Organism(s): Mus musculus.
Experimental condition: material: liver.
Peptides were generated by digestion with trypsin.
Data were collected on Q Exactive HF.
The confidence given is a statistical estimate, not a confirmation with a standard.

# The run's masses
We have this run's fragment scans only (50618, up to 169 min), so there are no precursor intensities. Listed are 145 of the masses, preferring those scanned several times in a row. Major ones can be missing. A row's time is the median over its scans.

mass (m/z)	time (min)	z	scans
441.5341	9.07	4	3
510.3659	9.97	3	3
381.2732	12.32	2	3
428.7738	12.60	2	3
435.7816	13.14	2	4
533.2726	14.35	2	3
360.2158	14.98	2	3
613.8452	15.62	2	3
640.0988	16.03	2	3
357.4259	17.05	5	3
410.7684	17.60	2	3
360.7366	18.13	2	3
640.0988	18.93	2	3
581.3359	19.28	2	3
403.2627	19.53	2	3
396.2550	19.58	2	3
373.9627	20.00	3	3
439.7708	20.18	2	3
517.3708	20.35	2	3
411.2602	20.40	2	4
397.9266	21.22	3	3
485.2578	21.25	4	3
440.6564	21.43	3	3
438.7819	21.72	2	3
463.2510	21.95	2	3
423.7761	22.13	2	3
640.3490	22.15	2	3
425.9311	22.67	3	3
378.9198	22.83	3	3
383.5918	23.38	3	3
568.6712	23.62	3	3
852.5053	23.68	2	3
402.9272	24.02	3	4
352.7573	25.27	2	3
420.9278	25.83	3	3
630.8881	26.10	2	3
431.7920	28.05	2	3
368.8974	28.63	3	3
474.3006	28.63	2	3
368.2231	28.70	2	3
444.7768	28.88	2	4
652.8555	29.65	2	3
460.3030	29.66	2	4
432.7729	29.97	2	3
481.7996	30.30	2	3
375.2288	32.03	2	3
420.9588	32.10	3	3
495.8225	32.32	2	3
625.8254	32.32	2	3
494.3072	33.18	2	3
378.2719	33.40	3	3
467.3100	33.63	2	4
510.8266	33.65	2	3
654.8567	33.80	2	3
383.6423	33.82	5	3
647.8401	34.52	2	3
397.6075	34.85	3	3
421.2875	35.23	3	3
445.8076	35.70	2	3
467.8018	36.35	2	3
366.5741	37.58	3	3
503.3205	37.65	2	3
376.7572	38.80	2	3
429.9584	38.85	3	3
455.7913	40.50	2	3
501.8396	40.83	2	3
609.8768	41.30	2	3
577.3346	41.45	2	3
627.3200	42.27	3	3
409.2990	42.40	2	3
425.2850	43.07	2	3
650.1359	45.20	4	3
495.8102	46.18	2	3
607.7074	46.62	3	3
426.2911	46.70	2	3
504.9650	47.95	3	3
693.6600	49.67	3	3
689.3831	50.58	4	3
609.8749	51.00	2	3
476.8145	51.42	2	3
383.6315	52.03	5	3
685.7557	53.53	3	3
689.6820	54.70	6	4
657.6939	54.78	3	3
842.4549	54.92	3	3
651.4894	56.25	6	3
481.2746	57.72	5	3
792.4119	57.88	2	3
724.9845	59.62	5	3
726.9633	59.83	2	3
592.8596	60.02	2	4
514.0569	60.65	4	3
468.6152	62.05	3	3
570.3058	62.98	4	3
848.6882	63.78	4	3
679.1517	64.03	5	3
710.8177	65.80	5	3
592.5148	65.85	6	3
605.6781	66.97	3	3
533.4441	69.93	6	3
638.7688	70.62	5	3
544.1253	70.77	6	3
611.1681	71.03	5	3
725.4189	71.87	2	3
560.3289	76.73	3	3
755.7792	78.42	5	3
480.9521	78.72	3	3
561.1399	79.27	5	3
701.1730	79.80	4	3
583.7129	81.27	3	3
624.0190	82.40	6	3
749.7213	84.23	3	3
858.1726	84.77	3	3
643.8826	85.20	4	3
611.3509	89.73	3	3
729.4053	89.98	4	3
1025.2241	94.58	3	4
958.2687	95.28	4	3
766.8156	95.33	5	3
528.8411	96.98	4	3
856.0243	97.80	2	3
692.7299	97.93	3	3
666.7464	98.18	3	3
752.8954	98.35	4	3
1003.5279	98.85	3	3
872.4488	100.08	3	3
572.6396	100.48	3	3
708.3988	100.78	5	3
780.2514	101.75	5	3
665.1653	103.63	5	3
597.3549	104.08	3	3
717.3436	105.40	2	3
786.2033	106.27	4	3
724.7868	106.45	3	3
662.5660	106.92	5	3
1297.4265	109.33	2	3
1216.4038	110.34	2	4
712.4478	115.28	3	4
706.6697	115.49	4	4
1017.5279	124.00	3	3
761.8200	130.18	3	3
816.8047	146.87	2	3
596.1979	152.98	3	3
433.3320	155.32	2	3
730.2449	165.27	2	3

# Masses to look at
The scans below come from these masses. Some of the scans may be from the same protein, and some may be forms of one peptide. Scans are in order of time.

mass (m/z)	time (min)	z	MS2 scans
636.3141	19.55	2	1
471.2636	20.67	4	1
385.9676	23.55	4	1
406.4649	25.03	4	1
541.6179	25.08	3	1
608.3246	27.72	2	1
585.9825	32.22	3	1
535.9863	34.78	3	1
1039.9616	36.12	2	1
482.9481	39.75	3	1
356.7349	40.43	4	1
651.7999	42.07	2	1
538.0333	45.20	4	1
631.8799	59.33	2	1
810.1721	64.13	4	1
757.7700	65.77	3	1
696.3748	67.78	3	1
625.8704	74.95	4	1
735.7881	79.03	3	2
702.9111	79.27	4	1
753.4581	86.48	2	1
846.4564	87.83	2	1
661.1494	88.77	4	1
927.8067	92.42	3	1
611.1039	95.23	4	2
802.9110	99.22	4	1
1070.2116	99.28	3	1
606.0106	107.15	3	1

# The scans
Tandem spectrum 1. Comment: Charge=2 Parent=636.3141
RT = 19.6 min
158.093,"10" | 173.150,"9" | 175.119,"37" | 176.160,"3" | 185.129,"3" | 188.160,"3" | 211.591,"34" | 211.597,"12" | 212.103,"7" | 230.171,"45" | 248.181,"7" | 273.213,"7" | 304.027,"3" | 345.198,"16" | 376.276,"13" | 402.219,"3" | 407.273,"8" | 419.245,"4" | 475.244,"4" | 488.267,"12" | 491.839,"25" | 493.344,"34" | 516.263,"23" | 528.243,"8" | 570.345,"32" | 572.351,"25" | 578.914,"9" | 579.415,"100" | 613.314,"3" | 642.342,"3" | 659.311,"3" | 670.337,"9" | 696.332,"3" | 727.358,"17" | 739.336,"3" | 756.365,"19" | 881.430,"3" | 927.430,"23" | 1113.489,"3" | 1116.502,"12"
Annotated peaks: y1 at 175.119; y7 at 659.311; y8 at 756.365; y10 at 927.430; b1 at 345.198; b2 at 402.219; b3 at 516.263; b4 at 613.314; b5 at 670.337; b6 at 727.358; b8 at 881.430; y1-NH3 at 158.093; y5-NH3 at 528.243; y8-NH3 at 739.336; a3 at 488.267; a5 at 642.342; PGG internal at 212.103; cleaved tag at 230.171
Hits:
1. [TMT6plex]-DGNPGGPGSER (prob. 99%)
Source protein: U5 small nuclear ribonucleoprotein TSSC4 (Tssc4, Q9JHE7)

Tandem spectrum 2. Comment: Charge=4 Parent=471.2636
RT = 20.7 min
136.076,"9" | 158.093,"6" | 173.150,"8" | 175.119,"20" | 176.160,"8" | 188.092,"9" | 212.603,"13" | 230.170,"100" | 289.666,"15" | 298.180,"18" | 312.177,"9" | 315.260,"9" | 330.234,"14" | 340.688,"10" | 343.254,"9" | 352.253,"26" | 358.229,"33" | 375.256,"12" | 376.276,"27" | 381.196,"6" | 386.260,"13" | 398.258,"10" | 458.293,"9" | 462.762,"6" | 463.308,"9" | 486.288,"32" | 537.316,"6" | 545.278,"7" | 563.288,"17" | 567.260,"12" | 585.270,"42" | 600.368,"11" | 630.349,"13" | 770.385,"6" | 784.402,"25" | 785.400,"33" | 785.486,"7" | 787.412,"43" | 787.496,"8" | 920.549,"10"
Annotated peaks: y1 at 175.119; y7 2+ at 537.316; y9 2+ at 630.349; b1 at 358.229; b2 at 486.288; b3 2+ at 312.177; b4 2+ at 340.688; y1-NH3 at 158.093; a1 at 330.234; a2 at 458.293; cleaved tag at 230.170
Hits:
1. [TMT6plex]-QQHGEANK[TMT6plex]ENIR (prob. 99%)
Source protein: Pre-mRNA-splicing factor SPF27 (Bcas2, Q9D287)

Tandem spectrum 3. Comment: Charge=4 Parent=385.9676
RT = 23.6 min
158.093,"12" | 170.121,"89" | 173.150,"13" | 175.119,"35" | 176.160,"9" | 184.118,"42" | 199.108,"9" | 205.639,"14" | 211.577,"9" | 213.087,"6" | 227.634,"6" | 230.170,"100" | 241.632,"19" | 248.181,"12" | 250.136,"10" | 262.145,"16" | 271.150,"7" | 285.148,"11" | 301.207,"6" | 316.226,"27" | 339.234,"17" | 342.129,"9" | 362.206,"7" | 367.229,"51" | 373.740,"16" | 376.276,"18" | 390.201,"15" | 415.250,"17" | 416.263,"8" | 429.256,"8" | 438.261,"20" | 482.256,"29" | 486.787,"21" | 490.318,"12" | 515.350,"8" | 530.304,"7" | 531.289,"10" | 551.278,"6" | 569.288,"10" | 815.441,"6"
Annotated peaks: y1 at 175.119; y3 2+ at 316.226; y4 2+ at 373.740; y5 2+ at 438.261; y6 2+ at 486.787; y7 2+ at 530.304; b1 at 367.229; b1 2+ at 184.118; b2 at 482.256; b2 2+ at 241.632; b3 at 569.288; b3 2+ at 285.148; y1-NH3 at 158.093; y2-NH3 at 515.350; y5-H2O 2+ at 429.256; b3-H2O at 551.278; a1 at 339.234; PED internal at 342.129; cleaved tag at 230.170
Hits:
1. [TMT6plex]-HDSPEDVK[TMT6plex]R (prob. 99%)
Source protein: Stress-induced-phosphoprotein 1 (Stip1, Q60864)

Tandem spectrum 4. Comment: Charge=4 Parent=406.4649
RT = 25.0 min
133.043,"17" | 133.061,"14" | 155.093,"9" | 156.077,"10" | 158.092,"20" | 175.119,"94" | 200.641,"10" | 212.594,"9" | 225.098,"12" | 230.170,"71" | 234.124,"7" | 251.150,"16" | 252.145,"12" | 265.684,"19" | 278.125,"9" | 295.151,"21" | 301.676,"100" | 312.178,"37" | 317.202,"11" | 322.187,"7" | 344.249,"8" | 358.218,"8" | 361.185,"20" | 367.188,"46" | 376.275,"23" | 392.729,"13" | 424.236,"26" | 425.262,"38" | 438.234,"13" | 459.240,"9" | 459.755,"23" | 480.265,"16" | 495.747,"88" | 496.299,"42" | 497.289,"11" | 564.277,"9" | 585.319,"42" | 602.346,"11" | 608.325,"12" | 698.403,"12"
Annotated peaks: y1 at 175.119; y2 at 312.178; y3 at 425.262; y4 at 496.299; b3 at 602.346; b3 2+ at 301.676; b4 2+ at 358.218; b5 2+ at 438.234; b6 2+ at 495.747; b7 2+ at 564.277; y1-NH3 at 158.092; y2-NH3 at 295.151; b3-NH3 at 585.319; b4-NH3 at 698.403; LH internal at 251.150; HAL internal at 322.187; immonium C(cam) at 133.043; cleaved tag at 230.170
Hits:
1. [TMT6plex]-RTDLC[Carbamidomethyl]DHALHR (prob. 99%)
Source protein: Protein canopy homolog 2 (Cnpy2, Q9QXT0)

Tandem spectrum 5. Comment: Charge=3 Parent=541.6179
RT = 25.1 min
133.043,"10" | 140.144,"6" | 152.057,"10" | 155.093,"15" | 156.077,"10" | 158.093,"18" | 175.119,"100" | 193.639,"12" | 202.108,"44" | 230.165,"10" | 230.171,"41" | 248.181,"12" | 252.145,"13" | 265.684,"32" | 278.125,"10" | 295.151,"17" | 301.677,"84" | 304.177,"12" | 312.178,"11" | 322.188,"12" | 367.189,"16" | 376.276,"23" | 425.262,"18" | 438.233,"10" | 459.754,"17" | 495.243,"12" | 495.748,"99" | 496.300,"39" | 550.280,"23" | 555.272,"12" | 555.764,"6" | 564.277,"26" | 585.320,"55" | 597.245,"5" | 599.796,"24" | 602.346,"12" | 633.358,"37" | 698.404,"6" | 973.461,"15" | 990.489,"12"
Same neutral mass as scan 4, in a different charge state and at about the same time. Shared peaks include that scan's b3 2+, b5 2+, b6 2+, b7 2+, y1, y2, y3 and y4.
Annotated peaks: y1 at 175.119; y2 at 312.178; y3 at 425.262; y4 at 496.300; y5 at 633.358; b1 2+ at 193.639; b3 at 602.346; b3 2+ at 301.677; b5 2+ at 438.233; b6 at 990.489; b6 2+ at 495.748; b7 2+ at 564.277; b8 2+ at 599.796; y1-NH3 at 158.093; y2-NH3 at 295.151; b3-NH3 at 585.320; b4-NH3 at 698.404; b6-NH3 at 973.461; b7-H2O 2+ at 555.272; b7-NH3 2+ at 555.764; HAL internal at 322.188; immonium C(cam) at 133.043; cleaved tag at 230.171
Hits:
1. [TMT6plex]-RTDLC[Carbamidomethyl]DHALHR (prob. 99%)
Source protein: Protein canopy homolog 2 (Cnpy2, Q9QXT0)

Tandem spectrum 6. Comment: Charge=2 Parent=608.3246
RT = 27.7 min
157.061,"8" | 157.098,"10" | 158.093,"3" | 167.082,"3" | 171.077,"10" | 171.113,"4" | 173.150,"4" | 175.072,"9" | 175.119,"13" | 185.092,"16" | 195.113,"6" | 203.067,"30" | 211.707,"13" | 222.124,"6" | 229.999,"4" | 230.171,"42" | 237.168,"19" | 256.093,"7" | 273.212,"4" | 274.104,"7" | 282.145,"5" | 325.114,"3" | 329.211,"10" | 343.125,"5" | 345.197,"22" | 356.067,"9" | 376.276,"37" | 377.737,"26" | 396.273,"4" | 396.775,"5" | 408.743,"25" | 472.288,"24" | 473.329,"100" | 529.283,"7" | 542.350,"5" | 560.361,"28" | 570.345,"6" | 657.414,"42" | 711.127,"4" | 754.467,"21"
Annotated peaks: y1 at 376.276; y2 at 473.329; y3 at 560.361; y4 at 657.414; y5 at 754.467; y5 2+ at 377.737; b2 at 203.067; b3 at 274.104; y3-H2O at 542.350; b3-H2O at 256.093; b4-H2O at 343.125; a2 at 175.072; PS-CO internal at 157.098; PS-H2O internal at 167.082; PS internal at 185.092; PP internal at 195.113; PPS internal at 282.145; cleaved tag at 230.171
Hits:
1. SDASTPPSPK[TMT6plex] (prob. 99%)
Source protein: Calnexin (Canx, P35564)

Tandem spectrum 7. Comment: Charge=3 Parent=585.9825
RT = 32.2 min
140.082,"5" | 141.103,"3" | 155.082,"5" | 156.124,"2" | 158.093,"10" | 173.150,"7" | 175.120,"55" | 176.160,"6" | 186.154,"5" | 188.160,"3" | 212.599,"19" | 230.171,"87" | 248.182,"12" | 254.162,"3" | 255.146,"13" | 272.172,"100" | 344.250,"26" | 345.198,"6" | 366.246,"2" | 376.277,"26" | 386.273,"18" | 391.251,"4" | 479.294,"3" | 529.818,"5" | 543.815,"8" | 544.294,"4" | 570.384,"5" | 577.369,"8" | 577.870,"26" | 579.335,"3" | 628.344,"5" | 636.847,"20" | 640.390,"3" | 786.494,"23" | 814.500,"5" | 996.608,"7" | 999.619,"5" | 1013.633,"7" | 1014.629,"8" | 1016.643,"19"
Annotated peaks: y1 at 175.120; y2 at 272.172; b3 2+ at 366.246; b5 2+ at 479.294; b6 2+ at 543.815; b7 2+ at 579.335; b8 2+ at 636.847; y1-NH3 at 158.093; y2-H2O at 254.162; y2-NH3 at 255.146; cleaved tag at 230.171
Hits:
1. [TMT6plex]-SGK[TMT6plex]PEEADPDPR (prob. 99%)
Source protein: Replication termination factor 2 (Rtf2, Q99K95)

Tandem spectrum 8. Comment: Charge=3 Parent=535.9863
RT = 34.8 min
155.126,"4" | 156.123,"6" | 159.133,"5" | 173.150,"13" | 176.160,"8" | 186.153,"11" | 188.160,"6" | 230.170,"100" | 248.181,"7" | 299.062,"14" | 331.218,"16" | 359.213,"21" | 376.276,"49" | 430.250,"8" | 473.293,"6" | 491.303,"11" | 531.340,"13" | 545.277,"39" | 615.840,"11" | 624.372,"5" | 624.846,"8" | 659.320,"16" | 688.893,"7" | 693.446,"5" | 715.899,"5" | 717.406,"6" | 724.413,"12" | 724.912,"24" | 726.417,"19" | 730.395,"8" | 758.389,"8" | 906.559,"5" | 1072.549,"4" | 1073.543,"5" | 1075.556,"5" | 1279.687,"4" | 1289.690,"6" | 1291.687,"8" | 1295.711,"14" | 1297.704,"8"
Annotated peaks: y1 at 376.276; y2 at 491.303; y5 2+ at 531.340; y7 2+ at 624.372; b1 at 359.213; b2 at 430.250; b3 at 545.277; b4 at 659.320; b5 at 758.389; b7 2+ at 615.840; y2-H2O at 473.293; a1 at 331.218; a5 at 730.395; cleaved tag at 230.170
Hits:
1. [TMT6plex]-EADNVK[TMT6plex]DK[TMT6plex] (prob. 99%)
Source protein: Protein canopy homolog 2 (Cnpy2, Q9QXT0)

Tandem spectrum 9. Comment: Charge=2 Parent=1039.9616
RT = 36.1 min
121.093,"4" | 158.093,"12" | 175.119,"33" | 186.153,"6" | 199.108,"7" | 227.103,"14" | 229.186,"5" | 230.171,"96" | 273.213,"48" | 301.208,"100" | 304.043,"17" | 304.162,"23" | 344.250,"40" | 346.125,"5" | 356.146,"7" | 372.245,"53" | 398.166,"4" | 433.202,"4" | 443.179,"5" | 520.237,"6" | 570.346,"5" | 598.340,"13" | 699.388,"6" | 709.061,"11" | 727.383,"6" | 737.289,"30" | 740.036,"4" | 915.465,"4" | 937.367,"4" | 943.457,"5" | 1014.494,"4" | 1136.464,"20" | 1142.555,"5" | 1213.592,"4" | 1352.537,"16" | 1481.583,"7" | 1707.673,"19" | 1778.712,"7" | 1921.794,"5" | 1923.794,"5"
Annotated peaks: y1 at 175.119; y2 at 304.162; y3 at 433.202; y4 at 520.237; y6 at 737.289; y8 at 937.367; y10 at 1136.464; y12 at 1352.537; y13 at 1481.583; y15 at 1707.673; y16 at 1778.712; b1 at 301.208; b2 at 372.245; b4 at 598.340; b5 at 727.383; b7 at 943.457; b8 at 1014.494; b9 at 1142.555; b10 at 1213.592; y1-NH3 at 158.093; a1 at 273.213; a2 at 344.250; a4 at 570.346; a5 at 699.388; a7 at 915.465; PE-CO internal at 199.108; PE internal at 227.103; EES internal at 346.125; PEE internal at 356.146; PEES internal at 443.179; cleaved tag at 230.171
Hits:
1. [TMT6plex]-AAPEESEAQAEGC[Carbamidomethyl]SEER (prob. 99%)
Source protein: H/ACA ribonucleoprotein complex subunit 2 (Nhp2, Q9CRB2)

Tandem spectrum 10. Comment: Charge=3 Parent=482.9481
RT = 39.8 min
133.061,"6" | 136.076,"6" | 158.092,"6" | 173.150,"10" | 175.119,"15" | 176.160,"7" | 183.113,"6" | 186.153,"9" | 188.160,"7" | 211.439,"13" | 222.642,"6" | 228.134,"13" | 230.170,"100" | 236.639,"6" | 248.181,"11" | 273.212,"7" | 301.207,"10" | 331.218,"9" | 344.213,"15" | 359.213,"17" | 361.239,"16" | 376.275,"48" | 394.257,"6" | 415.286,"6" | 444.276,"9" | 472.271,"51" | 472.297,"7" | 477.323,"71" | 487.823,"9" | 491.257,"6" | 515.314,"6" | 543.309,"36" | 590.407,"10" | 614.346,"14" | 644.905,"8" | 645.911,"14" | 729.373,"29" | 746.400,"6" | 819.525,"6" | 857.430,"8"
Annotated peaks: y1 at 376.275; y2 at 477.323; y3 at 590.407; b1 at 344.213; b2 at 472.271; b3 at 543.309; b4 at 614.346; b5 at 729.373; b6 at 857.430; a2 at 444.276; a3 at 515.314; cleaved tag at 230.170
Hits:
1. [TMT6plex]-NQAADQITK[TMT6plex] (prob. 99%)
Source protein: Succinate--CoA ligase [GDP-forming] subunit beta, mitochondrial (Suclg2, Q9Z2I8)

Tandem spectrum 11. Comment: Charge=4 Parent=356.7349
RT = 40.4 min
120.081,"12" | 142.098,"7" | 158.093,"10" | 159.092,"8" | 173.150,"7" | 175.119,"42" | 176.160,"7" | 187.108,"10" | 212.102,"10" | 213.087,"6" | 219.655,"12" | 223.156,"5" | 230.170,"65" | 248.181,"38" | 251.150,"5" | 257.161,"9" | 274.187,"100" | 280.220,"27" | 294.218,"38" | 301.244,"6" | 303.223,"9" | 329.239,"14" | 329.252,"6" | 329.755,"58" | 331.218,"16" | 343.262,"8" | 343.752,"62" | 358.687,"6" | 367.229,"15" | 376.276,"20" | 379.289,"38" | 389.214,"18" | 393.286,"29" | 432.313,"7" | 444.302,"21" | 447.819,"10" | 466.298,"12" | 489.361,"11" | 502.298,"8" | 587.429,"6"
Annotated peaks: y1 at 175.119; y2 at 274.187; y3 at 389.214; y4 at 502.298; b1 at 587.429; b1 2+ at 294.218; b2 2+ at 343.752; b3 2+ at 393.286; y1-NH3 at 158.093; y2-NH3 at 257.161; HL-CO internal at 223.156; HL internal at 251.150; cleaved tag at 230.170
Hits:
1. [TMT6plex]-K[TMT6plex]VVHLDVR (prob. 99%)
Source protein: Apoptosis-inducing factor 1, mitochondrial (Aifm1, Q9Z0X1)

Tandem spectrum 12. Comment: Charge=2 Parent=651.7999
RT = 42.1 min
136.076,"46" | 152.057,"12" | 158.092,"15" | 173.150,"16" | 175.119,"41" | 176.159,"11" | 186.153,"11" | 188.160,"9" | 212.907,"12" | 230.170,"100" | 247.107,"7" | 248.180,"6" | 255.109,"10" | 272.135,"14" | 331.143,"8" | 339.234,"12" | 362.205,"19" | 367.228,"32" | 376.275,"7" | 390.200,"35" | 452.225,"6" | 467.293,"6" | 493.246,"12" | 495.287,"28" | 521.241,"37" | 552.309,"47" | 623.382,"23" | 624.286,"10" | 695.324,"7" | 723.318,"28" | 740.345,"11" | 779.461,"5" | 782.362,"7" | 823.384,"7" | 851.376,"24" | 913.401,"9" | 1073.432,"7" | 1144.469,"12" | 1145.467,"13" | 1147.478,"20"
Annotated peaks: y1 at 175.119; y3 at 452.225; y6 at 782.362; y7 at 913.401; b1 at 390.200; b2 at 521.241; b4 at 723.318; b5 at 851.376; y1-NH3 at 158.092; y2-NH3 at 272.135; a1 at 362.205; a2 at 493.246; a3 at 624.286; a4 at 695.324; a5 at 823.384; MAQ internal at 331.143; immonium Y at 136.076; cleaved tag at 230.170
Hits:
1. [TMT6plex]-C[Carbamidomethyl]MMAQYNR (prob. 99%)
Source protein: Stress-induced-phosphoprotein 1 (Stip1, Q60864)

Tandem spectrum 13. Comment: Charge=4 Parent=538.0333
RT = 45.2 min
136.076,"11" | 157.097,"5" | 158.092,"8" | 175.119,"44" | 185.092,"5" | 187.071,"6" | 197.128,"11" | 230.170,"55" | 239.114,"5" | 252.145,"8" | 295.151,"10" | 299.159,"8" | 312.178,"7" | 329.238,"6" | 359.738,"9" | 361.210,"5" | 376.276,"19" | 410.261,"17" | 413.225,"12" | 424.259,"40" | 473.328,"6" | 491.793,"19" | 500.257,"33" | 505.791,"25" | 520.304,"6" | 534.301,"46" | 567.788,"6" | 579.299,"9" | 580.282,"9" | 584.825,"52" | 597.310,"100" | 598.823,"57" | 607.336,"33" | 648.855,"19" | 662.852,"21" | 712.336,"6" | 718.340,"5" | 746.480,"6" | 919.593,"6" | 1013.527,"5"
Annotated peaks: y1 at 175.119; y2 at 312.178; y3 at 413.225; y4 at 500.257; y5 at 597.310; y5 2+ at 299.159; y6 at 712.336; b1 at 361.210; b2 2+ at 359.738; b3 2+ at 424.259; b4 2+ at 505.791; b5 2+ at 534.301; b6 2+ at 598.823; b7 2+ at 662.852; y1-NH3 at 158.092; y2-NH3 at 295.151; y5-H2O at 579.299; y5-NH3 at 580.282; PS-CO internal at 157.097; PS internal at 185.092; GE internal at 187.071; TH internal at 239.114; immonium Y at 136.076; cleaved tag at 230.170
Hits:
1. [TMT6plex]-MK[TMT6plex]EYGEQIDPSTHR (prob. 99%)
Source protein: Protein canopy homolog 2 (Cnpy2, Q9QXT0)

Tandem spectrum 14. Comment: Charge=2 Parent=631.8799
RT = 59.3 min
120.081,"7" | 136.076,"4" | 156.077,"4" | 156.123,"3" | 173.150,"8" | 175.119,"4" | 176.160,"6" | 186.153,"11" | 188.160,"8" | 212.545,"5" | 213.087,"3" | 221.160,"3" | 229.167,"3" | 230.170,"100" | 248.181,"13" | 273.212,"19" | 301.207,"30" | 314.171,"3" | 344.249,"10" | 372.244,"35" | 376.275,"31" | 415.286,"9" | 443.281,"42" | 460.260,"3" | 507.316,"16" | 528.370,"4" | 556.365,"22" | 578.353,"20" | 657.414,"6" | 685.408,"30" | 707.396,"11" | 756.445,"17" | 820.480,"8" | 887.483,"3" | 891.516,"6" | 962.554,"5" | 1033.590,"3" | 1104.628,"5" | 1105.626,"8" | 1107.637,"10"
Annotated peaks: y1 at 376.275; y2 at 507.316; y3 at 578.353; y4 at 707.396; y5 at 820.480; y6 at 891.516; y7 at 962.554; b1 at 301.207; b2 at 372.244; b3 at 443.281; b4 at 556.365; b5 at 685.408; b6 at 756.445; b7 at 887.483; a1 at 273.212; a2 at 344.249; a3 at 415.286; a4 at 528.370; a5 at 657.414; ALE internal at 314.171; cleaved tag at 230.170
Hits:
1. [TMT6plex]-AAALEAMK[TMT6plex] (prob. 99%)
Source protein: Stress-induced-phosphoprotein 1 (Stip1, Q60864)

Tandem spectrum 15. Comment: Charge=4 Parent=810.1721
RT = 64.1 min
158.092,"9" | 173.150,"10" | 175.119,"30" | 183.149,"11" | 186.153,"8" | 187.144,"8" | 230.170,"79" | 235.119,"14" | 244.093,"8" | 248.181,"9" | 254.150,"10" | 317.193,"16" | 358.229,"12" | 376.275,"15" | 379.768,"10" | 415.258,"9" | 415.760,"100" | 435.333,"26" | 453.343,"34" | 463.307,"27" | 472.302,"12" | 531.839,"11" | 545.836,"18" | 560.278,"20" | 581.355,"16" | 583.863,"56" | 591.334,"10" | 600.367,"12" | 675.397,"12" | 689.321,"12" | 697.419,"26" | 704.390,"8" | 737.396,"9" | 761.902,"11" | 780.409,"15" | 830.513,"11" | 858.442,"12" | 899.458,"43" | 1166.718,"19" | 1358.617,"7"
Annotated peaks: y1 at 175.119; y3 at 317.193; y5 at 560.278; y6 at 689.321; y8 at 899.458; y12 at 1358.617; y13 2+ at 858.442; b1 at 358.229; b3 at 830.513; b3 2+ at 415.760; b4 2+ at 472.302; b5 2+ at 545.836; b6 2+ at 581.355; b8 2+ at 704.390; b9 2+ at 761.902; b13 3+ at 737.396; b14 3+ at 780.409; y1-NH3 at 158.092; EN internal at 244.093; cleaved tag at 230.170
Hits:
1. [TMT6plex]-QK[TMT6plex]DIFAMDDK[TMT6plex]SENEPIENEAAR (prob. 99%)
Source protein: Succinate--CoA ligase [GDP-forming] subunit beta, mitochondrial (Suclg2, Q9Z2I8)

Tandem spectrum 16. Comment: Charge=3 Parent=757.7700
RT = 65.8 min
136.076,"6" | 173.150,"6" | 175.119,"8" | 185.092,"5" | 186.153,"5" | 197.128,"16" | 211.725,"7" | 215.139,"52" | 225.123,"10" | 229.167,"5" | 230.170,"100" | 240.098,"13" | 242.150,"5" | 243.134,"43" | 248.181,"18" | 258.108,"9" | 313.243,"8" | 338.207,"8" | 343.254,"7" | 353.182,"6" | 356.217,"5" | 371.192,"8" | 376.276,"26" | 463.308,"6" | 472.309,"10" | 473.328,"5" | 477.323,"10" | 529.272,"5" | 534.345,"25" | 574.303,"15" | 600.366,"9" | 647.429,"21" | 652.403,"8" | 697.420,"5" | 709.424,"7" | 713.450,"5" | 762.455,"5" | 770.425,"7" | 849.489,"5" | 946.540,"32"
Annotated peaks: y1 at 376.276; y2 at 477.323; y3 at 534.345; y4 at 647.429; y5 at 762.455; y6 at 849.489; y7 at 946.540; y8 2+ at 652.403; y9 2+ at 709.424; b2 at 243.134; b3 at 356.217; b2-H2O at 225.123; b3-H2O at 338.207; a2 at 215.139; PS internal at 185.092; EQ-H2O internal at 240.098; QL internal at 242.150; EQ internal at 258.108; IEQ-H2O internal at 353.182; IEQ internal at 371.192; NK[TMT6plex] internal at 472.309; QNK[TMT6plex] internal at 600.366; QNK[TMT6plex]P internal at 697.420; LQNK[TMT6plex] internal at 713.450; cleaved tag at 230.170
Hits:
1. ELIEQLQNK[TMT6plex]PSDLGTK[TMT6plex] (prob. 99%)
Source protein: Stress-induced-phosphoprotein 1 (Stip1, Q60864)

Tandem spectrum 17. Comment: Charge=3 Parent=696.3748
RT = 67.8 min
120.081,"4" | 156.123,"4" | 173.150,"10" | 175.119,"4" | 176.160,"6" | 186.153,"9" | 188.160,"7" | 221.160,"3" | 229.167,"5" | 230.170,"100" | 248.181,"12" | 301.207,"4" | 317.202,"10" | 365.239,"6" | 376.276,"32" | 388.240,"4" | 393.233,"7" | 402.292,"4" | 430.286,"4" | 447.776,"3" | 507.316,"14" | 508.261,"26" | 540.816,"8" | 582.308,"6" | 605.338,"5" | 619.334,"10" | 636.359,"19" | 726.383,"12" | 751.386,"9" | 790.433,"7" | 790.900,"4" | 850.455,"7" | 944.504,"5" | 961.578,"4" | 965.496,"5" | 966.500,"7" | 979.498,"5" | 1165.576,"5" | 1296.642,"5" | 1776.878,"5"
Annotated peaks: y1 at 376.276; y2 at 507.316; y3 at 636.359; y4 at 751.386; y5 at 850.455; y6 at 979.498; y7 at 1165.576; y9 2+ at 790.433; b1 at 393.233; b2 at 508.261; b6 2+ at 619.334; b8 2+ at 726.383; b9 2+ at 790.900; a1 at 365.239; cleaved tag at 230.170
Hits:
1. [TMT6plex]-YDGK[TMT6plex]WEVDEMK[TMT6plex] (prob. 99%)
Source protein: Calnexin (Canx, P35564)

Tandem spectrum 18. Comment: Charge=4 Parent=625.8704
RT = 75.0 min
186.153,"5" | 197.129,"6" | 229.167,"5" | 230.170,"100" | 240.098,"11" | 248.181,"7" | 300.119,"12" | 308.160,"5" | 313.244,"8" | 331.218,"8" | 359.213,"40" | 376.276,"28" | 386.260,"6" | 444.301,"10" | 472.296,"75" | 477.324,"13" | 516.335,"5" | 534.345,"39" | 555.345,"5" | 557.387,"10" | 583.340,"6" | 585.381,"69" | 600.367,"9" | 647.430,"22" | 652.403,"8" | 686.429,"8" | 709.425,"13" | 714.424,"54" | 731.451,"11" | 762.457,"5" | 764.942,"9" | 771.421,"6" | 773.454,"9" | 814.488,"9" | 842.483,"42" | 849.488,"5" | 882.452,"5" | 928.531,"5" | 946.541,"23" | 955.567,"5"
Compared with scan 16, this peptide measures about 229.16 Da heavier. Recurring here: scan 16's y2, y3, y4, y5, y6, y7, y8 2+ and y9 2+. Moved by the same mass: scan 16's b2 to 472.296, b3 to 585.381.
Annotated peaks: y1 at 376.276; y2 at 477.324; y3 at 534.345; y4 at 647.430; y5 at 762.457; y6 at 849.488; y7 at 946.541; y8 2+ at 652.403; y9 2+ at 709.425; y10 2+ at 773.454; b1 at 359.213; b2 at 472.296; b3 at 585.381; b4 at 714.424; b5 at 842.483; b6 at 955.567; y3-H2O at 516.335; y7-H2O at 928.531; y10-NH3 2+ at 764.942; a1 at 331.218; a2 at 444.301; a3 at 557.387; a4 at 686.429; a5 at 814.488; PSD internal at 300.119; QNK[TMT6plex] internal at 600.367; cleaved tag at 230.170
Hits:
1. [TMT6plex]-ELIEQLQNK[TMT6plex]PSDLGTK[TMT6plex] (prob. 99%)
Source protein: Stress-induced-phosphoprotein 1 (Stip1, Q60864)

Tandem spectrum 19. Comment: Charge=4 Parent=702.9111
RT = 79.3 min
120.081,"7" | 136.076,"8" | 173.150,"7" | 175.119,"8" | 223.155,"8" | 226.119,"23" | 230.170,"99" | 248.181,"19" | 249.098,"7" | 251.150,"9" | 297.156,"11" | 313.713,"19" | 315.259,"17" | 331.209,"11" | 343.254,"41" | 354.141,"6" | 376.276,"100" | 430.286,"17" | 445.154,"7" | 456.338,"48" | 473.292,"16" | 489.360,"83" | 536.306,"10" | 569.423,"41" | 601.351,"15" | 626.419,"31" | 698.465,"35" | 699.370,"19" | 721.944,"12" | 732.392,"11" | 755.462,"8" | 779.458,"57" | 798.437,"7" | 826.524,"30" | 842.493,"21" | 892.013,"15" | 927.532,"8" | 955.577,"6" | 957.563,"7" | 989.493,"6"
Annotated peaks: y1 at 376.276; y2 at 489.360; y3 at 626.419; y3 2+ at 313.713; y4 at 755.462; y5 at 842.493; y6 at 955.577; b1 at 343.254; b2 at 456.338; b3 at 569.423; b4 at 698.465; b5 at 826.524; b6 at 957.563; b8 2+ at 721.944; b9 2+ at 779.458; b11 2+ at 892.013; b12 2+ at 927.532; a1 at 315.259; HL-CO internal at 223.155; PQ internal at 226.119; HL internal at 251.150; PQA internal at 297.156; SEH internal at 354.141; K[TMT6plex]D internal at 473.292; QK[TMT6plex]D internal at 601.351; MQK[TMT6plex]D internal at 732.392; cleaved tag at 230.170
Hits:
1. [TMT6plex]-LILEQMQK[TMT6plex]DPQALSEHLK[TMT6plex] (prob. 99%)
Source protein: Stress-induced-phosphoprotein 1 (Stip1, Q60864)

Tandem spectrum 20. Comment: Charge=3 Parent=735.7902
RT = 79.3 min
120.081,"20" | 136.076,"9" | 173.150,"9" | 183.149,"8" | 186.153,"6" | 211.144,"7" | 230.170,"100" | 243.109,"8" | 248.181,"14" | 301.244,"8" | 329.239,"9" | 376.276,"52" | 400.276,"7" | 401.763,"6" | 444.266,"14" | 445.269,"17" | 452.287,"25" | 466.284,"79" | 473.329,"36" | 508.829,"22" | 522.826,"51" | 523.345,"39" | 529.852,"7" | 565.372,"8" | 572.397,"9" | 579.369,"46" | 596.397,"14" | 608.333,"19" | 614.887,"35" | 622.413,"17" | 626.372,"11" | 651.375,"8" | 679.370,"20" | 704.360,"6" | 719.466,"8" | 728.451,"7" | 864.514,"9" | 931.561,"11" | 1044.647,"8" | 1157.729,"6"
Annotated peaks: y1 at 376.276; y2 at 523.345; y3 at 622.413; y5 at 864.514; b3 2+ at 401.763; b4 at 931.561; b4 2+ at 466.284; b5 at 1044.647; b5 2+ at 522.826; b6 at 1157.729; b6 2+ at 579.369; b7 2+ at 614.887; b9 2+ at 728.451; NQ internal at 243.109; immonium F at 120.081; cleaved tag at 230.170
Hits:
1. [TMT6plex]-SK[TMT6plex]QEILAINQVFK[TMT6plex] (prob. 99%)
Source protein: Pyrethroid hydrolase Ces2a (Ces2a, Q8QZR3)

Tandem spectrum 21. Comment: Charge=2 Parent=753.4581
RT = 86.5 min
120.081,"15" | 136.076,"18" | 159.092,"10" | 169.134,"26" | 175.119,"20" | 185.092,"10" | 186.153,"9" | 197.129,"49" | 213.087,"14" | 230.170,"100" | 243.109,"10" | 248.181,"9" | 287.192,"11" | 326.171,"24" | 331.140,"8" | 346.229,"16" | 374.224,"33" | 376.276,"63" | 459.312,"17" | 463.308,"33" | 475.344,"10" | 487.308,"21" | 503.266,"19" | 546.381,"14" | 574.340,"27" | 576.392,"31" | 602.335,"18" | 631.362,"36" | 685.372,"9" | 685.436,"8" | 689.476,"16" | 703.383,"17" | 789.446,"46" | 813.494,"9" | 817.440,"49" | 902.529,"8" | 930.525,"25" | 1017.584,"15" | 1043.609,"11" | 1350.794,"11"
Annotated peaks: y1 at 376.276; y2 at 463.308; y3 at 576.392; y4 at 689.476; b1 at 287.192; b2 at 374.224; b3 at 487.308; b4 at 574.340; b5 at 631.362; b6 at 817.440; b7 at 930.525; b8 at 1043.609; a2 at 346.229; a3 at 459.312; a6 at 789.446; a7 at 902.529; SGW internal at 331.140; immonium W at 159.092; cleaved tag at 230.170
Hits:
1. [TMT6plex]-GSLSGWILSK[TMT6plex] (prob. 99%)
Source protein: Calnexin (Canx, P35564)

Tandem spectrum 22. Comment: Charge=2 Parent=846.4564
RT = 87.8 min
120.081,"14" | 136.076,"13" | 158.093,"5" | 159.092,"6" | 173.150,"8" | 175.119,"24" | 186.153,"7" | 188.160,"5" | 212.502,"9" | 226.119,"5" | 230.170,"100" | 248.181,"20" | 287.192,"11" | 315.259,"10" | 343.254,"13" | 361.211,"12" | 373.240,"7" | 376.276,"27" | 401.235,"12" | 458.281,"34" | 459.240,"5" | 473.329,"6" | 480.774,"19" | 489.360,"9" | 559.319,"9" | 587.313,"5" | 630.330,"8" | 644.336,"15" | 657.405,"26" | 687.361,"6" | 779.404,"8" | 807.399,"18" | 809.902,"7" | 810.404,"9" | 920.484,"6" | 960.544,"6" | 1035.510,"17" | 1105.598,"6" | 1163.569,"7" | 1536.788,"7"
Annotated peaks: y1 at 175.119; y6 at 657.405; y10 at 1105.598; b1 at 287.192; b2 at 401.235; b3 at 587.313; b4 at 644.336; b5 at 807.399; b6 at 920.484; b7 at 1035.510; b8 at 1163.569; y1-NH3 at 158.093; a2 at 373.240; a3 at 559.319; a5 at 779.404; immonium Y at 136.076; immonium W at 159.092; cleaved tag at 230.170
Hits:
1. [TMT6plex]-GNWGYLDQVAALR (prob. 99%)
Source protein: Pyrethroid hydrolase Ces2a (Ces2a, Q8QZR3) (or a close relative)

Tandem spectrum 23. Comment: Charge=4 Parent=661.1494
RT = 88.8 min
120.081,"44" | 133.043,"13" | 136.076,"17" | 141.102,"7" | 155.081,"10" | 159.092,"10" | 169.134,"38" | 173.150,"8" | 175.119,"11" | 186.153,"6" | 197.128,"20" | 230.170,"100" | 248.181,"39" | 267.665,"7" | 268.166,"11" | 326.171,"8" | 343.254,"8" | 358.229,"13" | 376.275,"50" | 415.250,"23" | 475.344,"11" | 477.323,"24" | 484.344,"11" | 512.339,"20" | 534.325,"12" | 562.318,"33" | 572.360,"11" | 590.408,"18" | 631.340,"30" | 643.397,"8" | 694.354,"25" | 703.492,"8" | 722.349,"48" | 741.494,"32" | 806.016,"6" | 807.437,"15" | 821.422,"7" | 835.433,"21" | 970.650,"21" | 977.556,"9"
Annotated peaks: y1 at 376.275; y2 at 477.323; y3 at 590.408; y4 at 703.492; y7 at 970.650; y10 2+ at 741.494; y11 2+ at 806.016; b1 at 358.229; b2 at 415.250; b3 at 562.318; b4 at 722.349; b5 at 835.433; a3 at 534.325; a4 at 694.354; a5 at 807.437; PG internal at 155.081; PV-CO internal at 169.134; PV internal at 197.128; PGL internal at 268.166; PVE internal at 326.171; PGK[TMT6plex] internal at 512.339; immonium F at 120.081; immonium C(cam) at 133.043; cleaved tag at 230.170
Hits:
1. [TMT6plex]-QGFC[Carbamidomethyl]IPVEPGK[TMT6plex]PGLLLTK[TMT6plex] (prob. 99%)
Source protein: Long-chain fatty acid transport protein 5 (Slc27a5, Q4LDG0)

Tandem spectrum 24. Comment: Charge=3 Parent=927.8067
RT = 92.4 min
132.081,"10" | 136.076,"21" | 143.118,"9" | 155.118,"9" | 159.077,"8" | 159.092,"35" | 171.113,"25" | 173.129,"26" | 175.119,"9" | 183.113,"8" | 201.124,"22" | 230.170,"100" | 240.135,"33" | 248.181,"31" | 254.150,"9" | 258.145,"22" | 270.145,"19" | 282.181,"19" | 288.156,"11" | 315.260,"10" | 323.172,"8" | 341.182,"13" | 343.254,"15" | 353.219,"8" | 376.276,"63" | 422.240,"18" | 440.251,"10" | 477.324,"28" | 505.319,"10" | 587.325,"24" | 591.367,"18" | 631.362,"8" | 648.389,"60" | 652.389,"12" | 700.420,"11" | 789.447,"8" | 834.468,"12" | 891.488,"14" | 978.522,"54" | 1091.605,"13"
Annotated peaks: y1 at 376.276; y2 at 505.319; y3 at 652.389; y4 at 789.447; b3 at 587.325; immonium Y at 136.076; cleaved tag at 230.170
Hits:
1. [TMT6plex]-ELDPTNMTYITN[Deamidated]QAAVHFEK[TMT6plex] (prob. 35%)
2. [TMT6plex]-ELDPTN[Deamidated]MTYITNQAAVHFEK[TMT6plex] (prob. 25%)
The doubt is over which residue is modified.
Source protein: Stress-induced-phosphoprotein 1 (Stip1, Q60864), if the peptide is right

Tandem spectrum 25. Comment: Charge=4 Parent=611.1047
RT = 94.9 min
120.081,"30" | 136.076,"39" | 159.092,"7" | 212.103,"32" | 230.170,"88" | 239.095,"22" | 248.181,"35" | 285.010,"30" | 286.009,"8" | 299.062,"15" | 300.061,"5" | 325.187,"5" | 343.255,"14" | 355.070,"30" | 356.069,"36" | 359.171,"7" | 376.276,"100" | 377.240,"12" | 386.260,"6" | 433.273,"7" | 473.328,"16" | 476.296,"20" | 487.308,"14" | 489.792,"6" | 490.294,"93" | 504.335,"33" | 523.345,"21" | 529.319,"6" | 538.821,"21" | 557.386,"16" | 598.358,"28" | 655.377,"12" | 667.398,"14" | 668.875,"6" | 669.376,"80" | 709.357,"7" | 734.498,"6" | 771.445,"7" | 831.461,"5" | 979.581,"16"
Annotated peaks: y1 at 376.276; y2 at 504.335; y3 at 667.398; b2 at 734.498; b3 2+ at 433.273; b4 at 979.581; b4 2+ at 490.294; b5 2+ at 538.821; b7 2+ at 669.376; b10 2+ at 831.461; y2-NH3 at 487.308; NP internal at 212.103; NLP internal at 325.187; NPF internal at 359.171; immonium F at 120.081; immonium Y at 136.076; cleaved tag at 230.170
Hits:
1. [TMT6plex]-K[TMT6plex]FMNPFNLPNLYQK[TMT6plex] (prob. 98%)
Source protein: Stress-induced-phosphoprotein 1 (Stip1, Q60864)

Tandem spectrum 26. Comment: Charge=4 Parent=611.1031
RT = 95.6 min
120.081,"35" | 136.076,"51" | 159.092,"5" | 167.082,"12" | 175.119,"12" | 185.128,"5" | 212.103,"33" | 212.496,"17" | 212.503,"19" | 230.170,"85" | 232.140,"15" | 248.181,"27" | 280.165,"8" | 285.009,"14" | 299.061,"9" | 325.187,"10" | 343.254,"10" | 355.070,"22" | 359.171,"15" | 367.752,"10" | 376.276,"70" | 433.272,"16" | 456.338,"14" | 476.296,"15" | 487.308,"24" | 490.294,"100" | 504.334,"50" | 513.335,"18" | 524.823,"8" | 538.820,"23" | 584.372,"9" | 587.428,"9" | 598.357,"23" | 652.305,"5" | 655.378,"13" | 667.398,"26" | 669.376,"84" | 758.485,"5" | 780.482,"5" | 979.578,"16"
Same precursor as scan 25. Shared peaks include that scan's b3 2+, b4, b4 2+, b5 2+, b7 2+, y1, y2 and y3.
Annotated peaks: y1 at 376.276; y2 at 504.334; y3 at 667.398; y4 at 780.482; b1 at 587.428; b2 2+ at 367.752; b3 2+ at 433.272; b4 at 979.578; b4 2+ at 490.294; b5 2+ at 538.820; b7 2+ at 669.376; y2-NH3 at 487.308; NP internal at 212.103; NLP internal at 325.187; NPF internal at 359.171; immonium F at 120.081; immonium Y at 136.076; cleaved tag at 230.170
Hits:
1. [TMT6plex]-K[TMT6plex]FMNPFNLPNLYQK[TMT6plex] (prob. 99%)
Source protein: Stress-induced-phosphoprotein 1 (Stip1, Q60864)

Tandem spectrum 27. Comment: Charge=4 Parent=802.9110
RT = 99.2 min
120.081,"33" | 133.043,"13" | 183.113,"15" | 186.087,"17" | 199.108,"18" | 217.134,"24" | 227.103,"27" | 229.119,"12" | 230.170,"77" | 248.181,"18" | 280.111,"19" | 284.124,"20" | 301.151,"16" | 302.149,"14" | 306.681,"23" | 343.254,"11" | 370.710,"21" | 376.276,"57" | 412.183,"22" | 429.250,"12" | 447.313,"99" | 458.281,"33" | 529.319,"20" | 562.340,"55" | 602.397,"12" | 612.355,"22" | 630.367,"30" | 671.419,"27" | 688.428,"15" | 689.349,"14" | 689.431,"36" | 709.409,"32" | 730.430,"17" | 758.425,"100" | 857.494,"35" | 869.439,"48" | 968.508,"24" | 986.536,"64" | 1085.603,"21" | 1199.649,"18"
Annotated peaks: y1 at 376.276; y2 at 447.313; y3 at 562.340; y4 at 709.409; y5 at 869.439; y6 at 968.508; b1 at 343.254; b2 at 458.281; b3 at 529.319; b4 at 630.367; b5 at 758.425; b6 at 857.494; b7 at 986.536; b8 at 1085.603; b9 at 1199.649; b4-H2O at 612.355; a5 at 730.430; GQ internal at 186.087; TP internal at 199.108; PE internal at 227.103; VE internal at 229.119; PEG internal at 284.124; ATQ internal at 301.151; PFG internal at 302.149; PEGQ internal at 412.183; immonium F at 120.081; immonium C(cam) at 133.043; cleaved tag at 230.170
Hits:
1. [TMT6plex]-IDATQVEVNPFGETPEGQVVC[Carbamidomethyl]FDAK[TMT6plex] (prob. 99%)
Source protein: Succinate--CoA ligase [GDP-forming] subunit beta, mitochondrial (Suclg2, Q9Z2I8)

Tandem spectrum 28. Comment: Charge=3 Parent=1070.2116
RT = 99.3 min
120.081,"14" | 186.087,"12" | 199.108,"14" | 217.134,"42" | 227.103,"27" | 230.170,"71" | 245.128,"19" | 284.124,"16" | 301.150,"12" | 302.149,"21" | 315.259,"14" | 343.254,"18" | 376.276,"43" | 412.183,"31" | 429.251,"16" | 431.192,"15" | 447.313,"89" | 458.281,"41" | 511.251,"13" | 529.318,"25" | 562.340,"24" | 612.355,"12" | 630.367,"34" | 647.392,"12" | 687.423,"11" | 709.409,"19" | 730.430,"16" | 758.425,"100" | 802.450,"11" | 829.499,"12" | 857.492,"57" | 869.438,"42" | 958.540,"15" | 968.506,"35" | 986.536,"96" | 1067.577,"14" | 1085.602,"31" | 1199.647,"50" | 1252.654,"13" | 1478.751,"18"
The same neutral mass as scan 27, in a different charge state and at about the same time. Recurring here: scan 27's b8, b9, y1, y2, y3, y4, y5 and y6.
Annotated peaks: y1 at 376.276; y2 at 447.313; y3 at 562.340; y4 at 709.409; y5 at 869.438; y6 at 968.506; y7 at 1067.577; y9 at 1252.654; y11 at 1478.751; b1 at 343.254; b2 at 458.281; b3 at 529.318; b4 at 630.367; b5 at 758.425; b6 at 857.492; b7 at 986.536; b8 at 1085.602; b9 at 1199.647; b4-H2O at 612.355; a1 at 315.259; a5 at 730.430; a6 at 829.499; a7 at 958.540; GQ internal at 186.087; TP internal at 199.108; PF-CO internal at 217.134; PE internal at 227.103; PF internal at 245.128; PEG internal at 284.124; ATQ internal at 301.150; PFG internal at 302.149; PEGQ internal at 412.183; PFGE internal at 431.192; PEGQV internal at 511.251; immonium F at 120.081; cleaved tag at 230.170
Hits:
1. [TMT6plex]-IDATQVEVNPFGETPEGQVVC[Carbamidomethyl]FDAK[TMT6plex] (prob. 99%)
Source protein: Succinate--CoA ligase [GDP-forming] subunit beta, mitochondrial (Suclg2, Q9Z2I8)

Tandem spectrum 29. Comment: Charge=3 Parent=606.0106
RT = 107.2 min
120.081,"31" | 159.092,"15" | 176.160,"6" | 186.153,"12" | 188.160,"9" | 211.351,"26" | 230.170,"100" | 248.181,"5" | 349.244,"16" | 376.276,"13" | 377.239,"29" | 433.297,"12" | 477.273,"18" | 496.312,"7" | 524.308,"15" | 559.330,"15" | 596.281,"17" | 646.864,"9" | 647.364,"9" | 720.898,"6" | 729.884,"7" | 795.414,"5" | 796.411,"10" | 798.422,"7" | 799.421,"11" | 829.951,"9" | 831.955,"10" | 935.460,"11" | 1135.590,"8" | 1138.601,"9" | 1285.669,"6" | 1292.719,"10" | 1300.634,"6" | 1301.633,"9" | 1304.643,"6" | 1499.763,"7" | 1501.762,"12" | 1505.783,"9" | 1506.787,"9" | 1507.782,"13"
Annotated peaks: y1 at 376.276; y2 at 433.297; y9 at 1292.719; y9 2+ at 646.864; b1 at 377.239; b2 at 524.308; a1 at 349.244; a2 at 496.312; immonium F at 120.081; immonium W at 159.092; cleaved tag at 230.170; y9 2+ iso1 at 647.364
Hits:
1. [TMT6plex]-FFPLEAWQIGK[TMT6plex] plus a sodium ion in place of a proton (+21.982 Da), site not determined (prob. 40%)
Source protein: D-dopachrome decarboxylase (Ddt, O35215), if the peptide is right

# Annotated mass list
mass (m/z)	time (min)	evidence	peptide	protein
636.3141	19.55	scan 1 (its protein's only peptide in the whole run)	[TMT6plex]-DGNPGGPGSER	Tssc4 (rests on one peptide)
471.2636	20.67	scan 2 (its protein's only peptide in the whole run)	[TMT6plex]-QQHGEANK[TMT6plex]ENIR	Bcas2 (rests on one peptide)
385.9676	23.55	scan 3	[TMT6plex]-HDSPEDVK[TMT6plex]R	Stip1
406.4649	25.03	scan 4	[TMT6plex]-RTDLC[Carbamidomethyl]DHALHR	Cnpy2
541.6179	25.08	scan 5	[TMT6plex]-RTDLC[Carbamidomethyl]DHALHR	Cnpy2
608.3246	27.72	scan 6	SDASTPPSPK[TMT6plex]	Canx
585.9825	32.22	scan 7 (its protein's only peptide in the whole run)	[TMT6plex]-SGK[TMT6plex]PEEADPDPR	Rtf2 (rests on one peptide)
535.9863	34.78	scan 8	[TMT6plex]-EADNVK[TMT6plex]DK[TMT6plex]	Cnpy2
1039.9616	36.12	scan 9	[TMT6plex]-AAPEESEAQAEGC[Carbamidomethyl]SEER	Nhp2
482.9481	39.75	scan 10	[TMT6plex]-NQAADQITK[TMT6plex]	Suclg2
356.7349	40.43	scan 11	[TMT6plex]-K[TMT6plex]VVHLDVR	Aifm1
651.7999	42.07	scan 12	[TMT6plex]-C[Carbamidomethyl]MMAQYNR	Stip1
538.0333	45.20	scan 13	[TMT6plex]-MK[TMT6plex]EYGEQIDPSTHR	Cnpy2
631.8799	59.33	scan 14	[TMT6plex]-AAALEAMK[TMT6plex]	Stip1
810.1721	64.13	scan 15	[TMT6plex]-QK[TMT6plex]DIFAMDDK[TMT6plex]SENEPIENEAAR	Suclg2
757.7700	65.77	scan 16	ELIEQLQNK[TMT6plex]PSDLGTK[TMT6plex]	Stip1
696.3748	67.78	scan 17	[TMT6plex]-YDGK[TMT6plex]WEVDEMK[TMT6plex]	Canx
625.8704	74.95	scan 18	[TMT6plex]-ELIEQLQNK[TMT6plex]PSDLGTK[TMT6plex]	Stip1
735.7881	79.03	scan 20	[TMT6plex]-SK[TMT6plex]QEILAINQVFK[TMT6plex]	Ces2a
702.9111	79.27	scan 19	[TMT6plex]-LILEQMQK[TMT6plex]DPQALSEHLK[TMT6plex]	Stip1
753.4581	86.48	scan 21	[TMT6plex]-GSLSGWILSK[TMT6plex]	Canx
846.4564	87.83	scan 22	[TMT6plex]-GNWGYLDQVAALR	Ces2a (or a close relative)
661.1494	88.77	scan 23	[TMT6plex]-QGFC[Carbamidomethyl]IPVEPGK[TMT6plex]PGLLLTK[TMT6plex]	Slc27a5
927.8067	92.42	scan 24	[TMT6plex]-ELDPTNMTYITN[Deamidated]QAAVHFEK[TMT6plex] (only a guess)	Stip1, if the peptide is right
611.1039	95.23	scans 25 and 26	[TMT6plex]-K[TMT6plex]FMNPFNLPNLYQK[TMT6plex]	Stip1
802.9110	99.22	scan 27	[TMT6plex]-IDATQVEVNPFGETPEGQVVC[Carbamidomethyl]FDAK[TMT6plex]	Suclg2
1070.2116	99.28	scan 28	[TMT6plex]-IDATQVEVNPFGETPEGQVVC[Carbamidomethyl]FDAK[TMT6plex]	Suclg2
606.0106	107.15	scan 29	[TMT6plex]-FFPLEAWQIGK[TMT6plex] with a sodium ion in place of a proton (+21.982 Da) (unlocalised) (only a guess)	Ddt, if the peptide is right

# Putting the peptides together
- Scans 3, 12, 14, 16, 18, 19, 25 and 26: 6 peptides of Stress-induced-phosphoprotein 1 (Stip1, Q60864). These scans cover residues 123-136, 154-169, 435-442, 471-487 and 506-523 of its 543 residues. Scan 24 may belong here too.
- Scans 4, 5, 8 and 13: 3 peptides of Protein canopy homolog 2 (Cnpy2, Q9QXT0). These scans cover residues 89-102, 155-162 and 167-177 of its 182 residues.
- Scans 6, 17 and 21: 3 peptides of Calnexin (Canx, P35564). These scans cover residues 49-58, 79-88 and 101-111 of its 591 residues.
- Scans 10, 15, 27 and 28: 3 peptides of Succinate--CoA ligase [GDP-forming] subunit beta, mitochondrial (Suclg2, Q9Z2I8). These scans cover residues 220-228, 236-260 and 271-292 of its 433 residues.
- Scans 20 and 22: 2 peptides of Pyrethroid hydrolase Ces2a (Ces2a, Q8QZR3). These scans cover residues 193-205 and 295-307 of its 558 residues. 1 of the peptides could also come from a close relative.